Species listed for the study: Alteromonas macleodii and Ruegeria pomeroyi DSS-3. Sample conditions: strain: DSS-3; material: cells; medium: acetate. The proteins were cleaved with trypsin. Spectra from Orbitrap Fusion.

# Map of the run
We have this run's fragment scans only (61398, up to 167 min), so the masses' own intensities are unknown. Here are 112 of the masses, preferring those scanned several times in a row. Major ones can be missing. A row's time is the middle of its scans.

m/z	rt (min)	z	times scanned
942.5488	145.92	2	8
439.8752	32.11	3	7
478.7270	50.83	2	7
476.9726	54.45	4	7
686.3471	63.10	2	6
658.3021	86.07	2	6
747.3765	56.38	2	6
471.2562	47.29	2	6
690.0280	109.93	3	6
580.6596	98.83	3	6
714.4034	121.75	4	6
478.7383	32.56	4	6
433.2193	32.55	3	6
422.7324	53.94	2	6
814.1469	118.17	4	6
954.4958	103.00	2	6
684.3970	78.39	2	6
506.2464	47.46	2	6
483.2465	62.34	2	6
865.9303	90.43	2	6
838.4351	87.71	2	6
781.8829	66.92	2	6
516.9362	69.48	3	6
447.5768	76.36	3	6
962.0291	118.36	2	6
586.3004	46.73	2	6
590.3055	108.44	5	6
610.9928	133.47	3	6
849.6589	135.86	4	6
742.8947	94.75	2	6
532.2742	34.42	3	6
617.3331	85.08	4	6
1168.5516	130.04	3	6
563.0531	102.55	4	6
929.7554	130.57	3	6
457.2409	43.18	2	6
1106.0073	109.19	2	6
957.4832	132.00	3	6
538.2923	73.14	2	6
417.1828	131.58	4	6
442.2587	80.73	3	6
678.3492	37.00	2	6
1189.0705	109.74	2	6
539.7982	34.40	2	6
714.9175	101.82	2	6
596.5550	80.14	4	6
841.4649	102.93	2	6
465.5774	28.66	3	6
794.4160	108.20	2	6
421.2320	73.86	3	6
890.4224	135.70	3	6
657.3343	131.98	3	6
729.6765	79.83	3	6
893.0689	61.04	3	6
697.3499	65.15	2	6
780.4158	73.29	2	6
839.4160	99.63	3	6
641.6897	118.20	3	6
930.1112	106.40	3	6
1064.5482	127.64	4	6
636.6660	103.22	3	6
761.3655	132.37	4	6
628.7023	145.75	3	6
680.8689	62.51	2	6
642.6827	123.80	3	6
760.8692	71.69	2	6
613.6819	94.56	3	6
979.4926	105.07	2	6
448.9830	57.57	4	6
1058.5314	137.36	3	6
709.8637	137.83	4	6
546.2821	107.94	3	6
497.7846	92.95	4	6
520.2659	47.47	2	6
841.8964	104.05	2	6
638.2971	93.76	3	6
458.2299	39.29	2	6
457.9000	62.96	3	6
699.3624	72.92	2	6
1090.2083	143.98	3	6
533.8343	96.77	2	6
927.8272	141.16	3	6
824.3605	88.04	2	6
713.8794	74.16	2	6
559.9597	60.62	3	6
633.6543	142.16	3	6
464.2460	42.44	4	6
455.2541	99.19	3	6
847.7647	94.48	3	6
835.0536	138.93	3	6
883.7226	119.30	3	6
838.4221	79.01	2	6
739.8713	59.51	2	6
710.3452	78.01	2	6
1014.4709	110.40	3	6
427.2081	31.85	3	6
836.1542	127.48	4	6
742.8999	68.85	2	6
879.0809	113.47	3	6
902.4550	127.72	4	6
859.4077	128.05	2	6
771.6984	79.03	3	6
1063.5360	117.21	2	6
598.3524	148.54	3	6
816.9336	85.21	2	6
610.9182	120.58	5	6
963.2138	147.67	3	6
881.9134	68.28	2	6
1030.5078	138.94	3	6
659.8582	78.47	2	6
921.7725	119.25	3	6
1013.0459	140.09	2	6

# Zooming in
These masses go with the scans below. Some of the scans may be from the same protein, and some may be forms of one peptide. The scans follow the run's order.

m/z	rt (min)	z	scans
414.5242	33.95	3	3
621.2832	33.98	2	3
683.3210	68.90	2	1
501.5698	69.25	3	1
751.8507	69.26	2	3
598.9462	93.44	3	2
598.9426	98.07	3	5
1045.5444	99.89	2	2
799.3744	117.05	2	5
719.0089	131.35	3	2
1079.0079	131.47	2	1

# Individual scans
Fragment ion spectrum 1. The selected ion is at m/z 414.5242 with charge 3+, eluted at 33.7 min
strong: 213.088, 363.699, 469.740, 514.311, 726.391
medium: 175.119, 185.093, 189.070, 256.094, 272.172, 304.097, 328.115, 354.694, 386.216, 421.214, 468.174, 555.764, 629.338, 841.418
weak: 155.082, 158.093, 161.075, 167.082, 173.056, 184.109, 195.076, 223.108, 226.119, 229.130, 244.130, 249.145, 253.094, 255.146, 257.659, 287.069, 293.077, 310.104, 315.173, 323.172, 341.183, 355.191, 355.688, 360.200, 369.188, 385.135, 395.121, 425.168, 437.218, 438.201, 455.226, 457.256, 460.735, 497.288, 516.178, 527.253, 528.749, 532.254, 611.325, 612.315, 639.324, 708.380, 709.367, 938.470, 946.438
Best match: MGDPDPDKNPR
Match probability: 99%
Alternatives: none in contention
Annotation: 175.119 = y(1); 272.172 = y(2); 386.216 = y(3); 514.311 = y(4); 257.659 = y(4)^2; 629.338 = y(5); 315.173 = y(5)^2; 726.391 = y(6); 363.699 = y(6)^2; 841.418 = y(7); 421.214 = y(7)^2; 938.470 = y(8); 469.740 = y(8)^2; 527.253 = y(9)^2; 555.764 = y(10)^2; 189.070 = b(2); 304.097 = b(3); 516.178 = b(5); 158.093 = y(1)-NH3; 255.146 = y(2)-NH3; 369.188 = y(3)-NH3; 497.288 = y(4)-NH3; 249.145 = y(4)-NH3^2; 611.325 = y(5)-H2O; 612.315 = y(5)-NH3; 708.380 = y(6)-H2O; 709.367 = y(6)-NH3; 354.694 = y(6)-H2O^2; 460.735 = y(8)-H2O^2; 161.075 = a(2); 173.056 = int GD; 185.093 = int DP-CO; 213.088 = int DP; 244.130 = int DK; 328.115 = int DPD; 341.183 = int PDK; 385.135 = int GDPD; 425.168 = int DPDP; 455.226 = int PDKN

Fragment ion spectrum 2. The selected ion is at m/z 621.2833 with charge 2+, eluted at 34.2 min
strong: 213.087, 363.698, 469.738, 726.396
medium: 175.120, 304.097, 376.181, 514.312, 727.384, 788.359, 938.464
Same neutral mass as scan 1, in a different charge state. The peaks in common include scan 1's b(3), y(1), y(4), y(6), y(6)^2, y(8) and y(8)^2.
Best match: MGDPDPDKNPR
Match probability: 90%
Alternatives: none in contention
Annotation: 175.120 = y(1); 514.312 = y(4); 726.396 = y(6); 363.698 = y(6)^2; 938.464 = y(8); 469.738 = y(8)^2; 304.097 = b(3); 213.087 = int DP

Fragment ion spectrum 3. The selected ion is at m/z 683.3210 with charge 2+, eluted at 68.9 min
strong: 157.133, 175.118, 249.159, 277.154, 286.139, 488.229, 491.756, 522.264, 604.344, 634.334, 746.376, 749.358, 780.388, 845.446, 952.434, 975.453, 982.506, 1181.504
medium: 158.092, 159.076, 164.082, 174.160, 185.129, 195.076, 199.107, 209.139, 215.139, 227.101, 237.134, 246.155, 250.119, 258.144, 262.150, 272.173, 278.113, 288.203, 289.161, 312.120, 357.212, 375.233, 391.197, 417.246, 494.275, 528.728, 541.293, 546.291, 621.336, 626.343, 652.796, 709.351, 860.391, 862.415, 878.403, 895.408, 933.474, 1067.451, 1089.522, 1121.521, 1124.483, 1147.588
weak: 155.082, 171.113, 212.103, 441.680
Best match: AIGGDGDAYEEIR
Match probability: 90%
Alternatives: none in contention
Annotation: 175.118 = y(1); 288.203 = y(2); 417.246 = y(3); 546.291 = y(4); 709.351 = y(5); 780.388 = y(6); 895.408 = y(7); 952.434 = y(8); 1067.451 = y(9); 1124.483 = y(10); 1181.504 = y(11); 185.129 = b(2); 158.092 = y(1)-NH3; 157.133 = a(2)

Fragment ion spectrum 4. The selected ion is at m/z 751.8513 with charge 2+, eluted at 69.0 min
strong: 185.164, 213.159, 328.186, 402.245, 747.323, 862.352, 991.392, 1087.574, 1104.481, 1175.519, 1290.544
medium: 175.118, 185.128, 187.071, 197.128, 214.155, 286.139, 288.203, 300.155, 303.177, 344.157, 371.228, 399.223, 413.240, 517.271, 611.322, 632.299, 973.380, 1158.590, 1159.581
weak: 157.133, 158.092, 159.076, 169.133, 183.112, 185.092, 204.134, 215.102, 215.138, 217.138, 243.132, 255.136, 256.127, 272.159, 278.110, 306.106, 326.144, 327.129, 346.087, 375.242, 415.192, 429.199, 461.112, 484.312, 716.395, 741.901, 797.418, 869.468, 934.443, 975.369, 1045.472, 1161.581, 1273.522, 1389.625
Best match: LVDALEDDDDVQR
Match probability: 99%
Alternatives: none in contention
Annotation: 175.118 = y(1); 303.177 = y(2); 402.245 = y(3); 517.271 = y(4); 632.299 = y(5); 747.323 = y(6); 862.352 = y(7); 991.392 = y(8); 1104.481 = y(9); 1175.519 = y(10); 1290.544 = y(11); 213.159 = b(2); 328.186 = b(3); 399.223 = b(4); 158.092 = y(1)-NH3; 973.380 = y(8)-H2O; 1273.522 = y(11)-NH3; 185.164 = a(2); 371.228 = a(4); 157.133 = int AL-CO; 159.076 = int DA-CO; 185.128 = int AL; 187.071 = int DA; 215.102 = int VD; 215.138 = int LE-CO; 243.132 = int LE; 286.139 = int VDA; 300.155 = int DAL; 346.087 = int DDD; 429.199 = int DALE; 461.112 = int DDDD

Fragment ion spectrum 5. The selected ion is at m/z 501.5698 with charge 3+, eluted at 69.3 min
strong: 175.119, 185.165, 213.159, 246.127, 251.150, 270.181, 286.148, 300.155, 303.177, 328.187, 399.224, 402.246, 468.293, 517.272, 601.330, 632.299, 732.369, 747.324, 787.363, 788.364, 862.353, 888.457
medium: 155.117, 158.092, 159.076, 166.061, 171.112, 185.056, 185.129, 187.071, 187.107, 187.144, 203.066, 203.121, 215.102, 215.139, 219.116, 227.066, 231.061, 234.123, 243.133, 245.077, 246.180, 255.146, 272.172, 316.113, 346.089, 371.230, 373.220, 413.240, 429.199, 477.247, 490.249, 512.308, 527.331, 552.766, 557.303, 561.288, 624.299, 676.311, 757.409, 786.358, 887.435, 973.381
The same neutral mass as scan 4, at another charge and at about the same time. Shared peaks include that scan's b(4), y(1), y(2), y(3), y(4), y(5), y(6) and y(7).
Best match: LVDALEDDDDVQR
Match probability: 99%
Alternatives: none in contention
Annotation: 175.119 = y(1); 303.177 = y(2); 402.246 = y(3); 517.272 = y(4); 632.299 = y(5); 747.324 = y(6); 862.353 = y(7); 213.159 = b(2); 328.187 = b(3); 399.224 = b(4); 512.308 = b(5); 158.092 = y(1)-NH3; 286.148 = y(2)-NH3; 973.381 = y(8)-H2O; 185.165 = a(2); 371.230 = a(4); 159.076 = int DA-CO; 185.129 = int AL; 187.071 = int DA; 187.107 = int VD-CO; 203.066 = int DD-CO; 215.102 = int VD; 215.139 = int LE-CO; 227.066 = int ED-H2O; 231.061 = int DD; 243.133 = int LE; 245.077 = int ED; 300.155 = int DAL; 346.089 = int DDD; 429.199 = int DALE

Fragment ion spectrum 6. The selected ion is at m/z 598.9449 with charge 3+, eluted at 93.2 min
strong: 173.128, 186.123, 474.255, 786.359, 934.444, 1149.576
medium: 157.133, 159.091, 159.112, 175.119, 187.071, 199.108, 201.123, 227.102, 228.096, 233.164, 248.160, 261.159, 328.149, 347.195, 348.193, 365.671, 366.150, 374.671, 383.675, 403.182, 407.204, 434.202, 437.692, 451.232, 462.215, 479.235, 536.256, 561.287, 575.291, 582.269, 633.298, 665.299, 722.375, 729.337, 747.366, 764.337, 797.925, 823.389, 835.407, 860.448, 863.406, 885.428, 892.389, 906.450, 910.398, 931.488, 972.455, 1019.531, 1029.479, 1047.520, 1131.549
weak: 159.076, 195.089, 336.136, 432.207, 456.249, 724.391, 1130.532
Best match: HGGNLGETGSVGFMFER
Match probability: 99%
Alternatives: none in contention
Annotation: 175.119 = y(1); 451.232 = y(3); 582.269 = y(4); 729.337 = y(5); 786.359 = y(6); 885.428 = y(7); 972.455 = y(8); 1029.479 = y(9); 1130.532 = y(10); 195.089 = b(2); 366.150 = b(4); 479.235 = b(5); 536.256 = b(6); 665.299 = b(7); 383.675 = b(8)^2; 910.398 = b(10); 434.202 = y(3)-NH3; 374.671 = b(8)-H2O^2; 403.182 = b(9)-H2O^2; 892.389 = b(10)-H2O; 336.136 = int GFM
Further peaks fit a co-eluting peptide: YSRPEMVAIWSPETK (3+, m/z 598.63): 248.160 = y(2); 407.204 = b(3); 474.255 = y(4); 561.287 = y(5); 633.298 = b(5); 747.366 = y(6); 764.337 = b(6); 860.448 = y(7); 863.406 = b(7); 931.488 = y(8); 934.444 = b(8); 1047.520 = b(9)

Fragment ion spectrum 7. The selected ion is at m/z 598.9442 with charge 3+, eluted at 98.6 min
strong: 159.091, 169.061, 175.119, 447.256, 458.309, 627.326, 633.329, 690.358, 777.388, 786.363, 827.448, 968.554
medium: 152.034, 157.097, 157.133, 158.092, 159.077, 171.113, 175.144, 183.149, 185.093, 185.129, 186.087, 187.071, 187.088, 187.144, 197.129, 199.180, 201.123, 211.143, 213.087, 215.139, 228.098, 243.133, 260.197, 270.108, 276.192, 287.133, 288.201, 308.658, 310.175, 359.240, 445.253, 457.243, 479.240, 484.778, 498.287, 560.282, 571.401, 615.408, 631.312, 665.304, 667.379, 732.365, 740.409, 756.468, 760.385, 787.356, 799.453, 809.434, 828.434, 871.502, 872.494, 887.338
Same precursor as scan 6, but 5 min later. The peaks in common include scan 6's b(5), b(7), y(1) and y(6).
Best match: HGGNLGETGSVGFMFER
Match probability: 90%
Alternatives: none in contention
Annotation: 175.119 = y(1); 786.363 = y(6); 479.240 = b(5); 665.304 = b(7); 158.092 = y(1)-NH3; 287.133 = y(2)-NH3

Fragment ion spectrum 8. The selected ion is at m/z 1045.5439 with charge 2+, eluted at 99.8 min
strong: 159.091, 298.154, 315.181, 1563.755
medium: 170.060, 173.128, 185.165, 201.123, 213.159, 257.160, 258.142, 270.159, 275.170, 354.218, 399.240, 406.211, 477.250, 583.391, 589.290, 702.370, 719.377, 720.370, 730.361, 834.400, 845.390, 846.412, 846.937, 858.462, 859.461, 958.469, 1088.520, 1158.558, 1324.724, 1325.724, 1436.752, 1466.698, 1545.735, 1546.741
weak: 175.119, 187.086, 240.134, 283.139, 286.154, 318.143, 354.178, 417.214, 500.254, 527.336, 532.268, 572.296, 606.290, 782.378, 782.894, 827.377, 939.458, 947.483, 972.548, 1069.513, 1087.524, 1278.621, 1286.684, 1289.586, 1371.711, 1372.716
Best match: LVWKPSTTTELDLEAMQK
Match probability: 99%
Alternatives: none in contention
Annotation: 275.170 = y(2); 406.211 = y(3); 477.250 = y(4); 606.290 = y(5); 719.377 = y(6); 834.400 = y(7); 947.483 = y(8); 589.290 = y(10)^2; 1278.621 = y(11); 1466.698 = y(13); 1563.755 = y(14); 782.378 = y(14)^2; 939.458 = y(16)^2; 213.159 = b(2); 399.240 = b(3); 527.336 = b(4); 1371.711 = b(12); 257.160 = y(2)-H2O; 258.142 = y(2)-NH3; 1545.735 = y(14)-H2O; 185.165 = a(2); 286.154 = int VW; 315.181 = int WK; 159.091 = immonium W; 1372.716 = b(12) 13C; 1546.741 = y(14)-H2O 13C

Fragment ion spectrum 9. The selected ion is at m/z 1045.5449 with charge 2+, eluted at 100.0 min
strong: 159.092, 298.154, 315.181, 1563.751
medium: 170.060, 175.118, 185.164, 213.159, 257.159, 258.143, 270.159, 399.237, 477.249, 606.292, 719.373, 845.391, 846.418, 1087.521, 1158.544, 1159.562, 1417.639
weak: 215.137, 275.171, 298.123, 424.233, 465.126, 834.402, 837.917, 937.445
Same precursor as scan 8 and at about the same time. The peaks in common include that scan's b(2), b(3), y(2), y(4), y(5), y(6), y(7) and y(14).
Best match: LVWKPSTTTELDLEAMQK
Match probability: 90%
Alternatives: none in contention
Annotation: 275.171 = y(2); 477.249 = y(4); 606.292 = y(5); 719.373 = y(6); 834.402 = y(7); 1563.751 = y(14); 846.418 = y(15)^2; 213.159 = b(2); 399.237 = b(3); 257.159 = y(2)-H2O; 258.143 = y(2)-NH3; 1159.562 = y(10)-H2O; 837.917 = y(15)-NH3^2; 185.164 = a(2); 315.181 = int WK; 159.092 = immonium W

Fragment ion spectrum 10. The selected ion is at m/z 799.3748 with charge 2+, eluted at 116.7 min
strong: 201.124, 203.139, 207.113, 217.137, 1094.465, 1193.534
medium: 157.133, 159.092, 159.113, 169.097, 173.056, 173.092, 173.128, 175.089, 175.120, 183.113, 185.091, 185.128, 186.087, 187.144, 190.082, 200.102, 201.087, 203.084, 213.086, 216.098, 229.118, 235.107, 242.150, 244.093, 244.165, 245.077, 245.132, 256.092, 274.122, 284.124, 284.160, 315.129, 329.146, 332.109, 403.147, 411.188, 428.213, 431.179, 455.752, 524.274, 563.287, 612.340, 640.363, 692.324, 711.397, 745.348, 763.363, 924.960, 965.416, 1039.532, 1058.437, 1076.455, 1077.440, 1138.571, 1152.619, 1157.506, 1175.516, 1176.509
Best match: VTTNFEASDEVMAAL
Match probability: 99%
Alternatives: none in contention
Annotation: 203.139 = y(2); 201.124 = b(2); 563.287 = b(5); 692.324 = b(6); 763.363 = b(7); 965.416 = b(9); 1094.465 = b(10); 1193.534 = b(11); 185.128 = y(2)-H2O; 183.113 = b(2)-H2O; 284.160 = b(3)-H2O; 745.348 = b(7)-H2O; 1076.455 = b(10)-H2O; 1077.440 = b(10)-NH3; 1175.516 = b(11)-H2O; 1176.509 = b(11)-NH3; 173.128 = a(2); 274.122 = int MAA; 332.109 = int SDE; 403.147 = int EASD; 431.179 = int SDEV

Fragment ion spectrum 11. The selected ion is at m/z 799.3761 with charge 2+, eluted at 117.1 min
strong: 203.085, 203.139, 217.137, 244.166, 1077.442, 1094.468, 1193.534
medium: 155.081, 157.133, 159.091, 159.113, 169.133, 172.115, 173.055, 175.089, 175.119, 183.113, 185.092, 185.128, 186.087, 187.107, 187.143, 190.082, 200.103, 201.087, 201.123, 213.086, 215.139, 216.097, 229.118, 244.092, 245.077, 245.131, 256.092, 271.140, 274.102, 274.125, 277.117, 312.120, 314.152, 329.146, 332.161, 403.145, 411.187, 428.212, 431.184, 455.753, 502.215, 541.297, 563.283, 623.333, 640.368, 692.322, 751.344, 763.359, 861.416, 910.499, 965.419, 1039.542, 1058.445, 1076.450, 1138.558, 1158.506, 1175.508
Same precursor as scan 10 and at about the same time. Shared peaks include scan 10's b(2), b(5), b(6), b(7), b(9), b(10), b(11) and y(2).
Best match: VTTNFEASDEVMAAL
Match probability: 99%
Alternatives: none in contention
Annotation: 203.139 = y(2); 201.123 = b(2); 563.283 = b(5); 692.322 = b(6); 763.359 = b(7); 965.419 = b(9); 1094.468 = b(10); 1193.534 = b(11); 185.128 = y(2)-H2O; 183.113 = b(2)-H2O; 1076.450 = b(10)-H2O; 1077.442 = b(10)-NH3; 1175.508 = b(11)-H2O; 256.092 = int ASD-H2O; 274.102 = int ASD; 403.145 = int EASD

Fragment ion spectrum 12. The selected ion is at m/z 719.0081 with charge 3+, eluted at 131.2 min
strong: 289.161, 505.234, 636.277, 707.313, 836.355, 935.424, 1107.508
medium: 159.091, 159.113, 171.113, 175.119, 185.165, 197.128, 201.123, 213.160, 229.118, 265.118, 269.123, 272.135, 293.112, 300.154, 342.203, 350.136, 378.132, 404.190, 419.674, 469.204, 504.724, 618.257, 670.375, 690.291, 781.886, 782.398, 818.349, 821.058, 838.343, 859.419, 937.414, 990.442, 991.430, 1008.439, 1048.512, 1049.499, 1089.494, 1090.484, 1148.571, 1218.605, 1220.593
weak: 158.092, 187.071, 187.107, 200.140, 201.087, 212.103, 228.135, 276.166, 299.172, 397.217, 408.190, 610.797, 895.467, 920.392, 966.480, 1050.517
Best match: YEGYGPNGVAVIVEAMTDNR
Match probability: 99%
Alternatives: none in contention
Annotation: 175.119 = y(1); 289.161 = y(2); 404.190 = y(3); 505.234 = y(4); 636.277 = y(5); 707.313 = y(6); 836.355 = y(7); 935.424 = y(8); 1048.512 = y(9); 1218.605 = y(11); 293.112 = b(2); 350.136 = b(3); 838.343 = b(8); 937.414 = b(9); 1008.439 = b(10); 1107.508 = b(11); 1220.593 = b(12); 158.092 = y(1)-NH3; 272.135 = y(2)-NH3; 618.257 = y(5)-H2O; 690.291 = y(6)-NH3; 818.349 = y(7)-H2O; 990.442 = b(10)-H2O; 1089.494 = b(11)-H2O; 1090.484 = b(11)-NH3; 265.118 = a(2); 171.113 = int VA; 185.165 = int VI-CO; 187.071 = int EG; 201.087 = int EA; 201.123 = int VE-CO; 212.103 = int PN; 213.160 = int VI; 228.135 = int GVA; 229.118 = int VE; 269.123 = int GPN; 300.154 = int VEA; 342.203 = int IVE

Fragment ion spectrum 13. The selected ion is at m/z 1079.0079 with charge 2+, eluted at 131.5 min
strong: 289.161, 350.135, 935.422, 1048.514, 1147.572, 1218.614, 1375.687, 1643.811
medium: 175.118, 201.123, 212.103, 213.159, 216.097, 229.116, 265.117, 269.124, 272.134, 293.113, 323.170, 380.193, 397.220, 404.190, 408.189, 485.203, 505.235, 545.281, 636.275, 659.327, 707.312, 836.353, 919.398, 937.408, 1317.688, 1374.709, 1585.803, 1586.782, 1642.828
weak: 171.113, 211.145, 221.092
Best match: YEGYGPNGVAVIVEAMTDNR with an M+2 precursor
Match probability: 95%
Alternatives: none in contention
Annotation: 175.118 = y(1); 289.161 = y(2); 404.190 = y(3); 505.235 = y(4); 636.275 = y(5); 707.312 = y(6); 836.353 = y(7); 935.422 = y(8); 1048.514 = y(9); 1147.572 = y(10); 1218.614 = y(11); 1317.688 = y(12); 1374.709 = y(13); 1585.803 = y(15); 1642.828 = y(16); 293.113 = b(2); 350.135 = b(3); 937.408 = b(9); 272.134 = y(2)-NH3; 919.398 = b(9)-H2O; 265.117 = a(2); 171.113 = int VA; 201.123 = int VE-CO; 212.103 = int PN; 213.159 = int VI; 221.092 = int GY; 229.116 = int VE; 269.124 = int GPN

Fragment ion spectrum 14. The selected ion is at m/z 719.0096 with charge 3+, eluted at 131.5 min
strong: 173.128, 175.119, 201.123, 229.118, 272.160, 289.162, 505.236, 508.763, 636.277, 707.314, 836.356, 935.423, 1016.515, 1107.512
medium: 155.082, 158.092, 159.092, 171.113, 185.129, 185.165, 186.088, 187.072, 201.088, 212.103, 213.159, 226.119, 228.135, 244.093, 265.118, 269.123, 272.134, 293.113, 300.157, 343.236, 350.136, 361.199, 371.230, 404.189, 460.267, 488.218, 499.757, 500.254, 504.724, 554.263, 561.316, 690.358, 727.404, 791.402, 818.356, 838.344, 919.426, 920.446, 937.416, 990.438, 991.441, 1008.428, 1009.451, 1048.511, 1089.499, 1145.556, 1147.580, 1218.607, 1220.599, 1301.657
Same precursor as scan 12 and at about the same time. The peaks in common include that scan's y(3), y(4), y(5), y(6), y(7), y(8), y(9) and y(11).
Best match: YEGYGPNGVAVIVEAMTDNR
Match probability: 99%
Alternatives: none in contention
Annotation: 175.119 = y(1); 289.162 = y(2); 404.189 = y(3); 505.236 = y(4); 636.277 = y(5); 707.314 = y(6); 836.356 = y(7); 935.423 = y(8); 1048.511 = y(9); 1147.580 = y(10); 1218.607 = y(11); 293.113 = b(2); 350.136 = b(3); 838.344 = b(8); 937.416 = b(9); 1107.512 = b(11); 1220.599 = b(12); 158.092 = y(1)-NH3; 272.134 = y(2)-NH3; 818.356 = y(7)-H2O; 990.438 = b(10)-H2O; 1089.499 = b(11)-H2O; 1301.657 = b(13)-H2O; 265.118 = a(2); 155.082 = int GP; 171.113 = int VA; 185.165 = int VI-CO; 187.072 = int EG; 201.088 = int EA; 212.103 = int PN; 213.159 = int VI; 228.135 = int GVA; 229.118 = int VE; 269.123 = int GPN; 300.157 = int VEA
Further peaks fit a co-eluting peptide: SLAVLDGAVC[+57.0215]VLDANAGVEPQTETVWR (4+, m/z 718.36): 201.123 = b(2); 272.160 = b(3); 361.199 = y(2); 371.230 = b(4); 460.267 = y(3); 561.316 = y(4); 690.358 = y(5); 727.404 = b(8); 791.402 = y(6); 1016.515 = y(8); 1145.556 = y(9)

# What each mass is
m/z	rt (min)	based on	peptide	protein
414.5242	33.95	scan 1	MGDPDPDKNPR	SPO1072
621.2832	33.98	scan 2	MGDPDPDKNPR	SPO1072
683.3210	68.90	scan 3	AIGGDGDAYEEIR	SPO1072
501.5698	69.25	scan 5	LVDALEDDDDVQR	SPO1072
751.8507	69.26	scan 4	LVDALEDDDDVQR	SPO1072
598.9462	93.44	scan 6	HGGNLGETGSVGFMFER	SPO1072
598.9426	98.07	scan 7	HGGNLGETGSVGFMFER	SPO1072
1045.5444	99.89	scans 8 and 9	LVWKPSTTTELDLEAMQK	SPO1072
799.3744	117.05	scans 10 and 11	VTTNFEASDEVMAAL	SPO1072
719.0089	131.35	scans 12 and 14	YEGYGPNGVAVIVEAMTDNR	SPO1072
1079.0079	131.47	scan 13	YEGYGPNGVAVIVEAMTDNR with an M+2 precursor	SPO1072

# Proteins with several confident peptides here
- Scans 1, 2, 3, 4, 5, 6, 7, 8, 9, 10, 11, 12, 13 and 14: 7 peptides of Probable transcriptional regulatory protein SPO1072 (SPO1072, Q5LUI2). These scans cover residues 38-48, 73-105, 119-135, 198-215 and 219-246 of its 246 residues.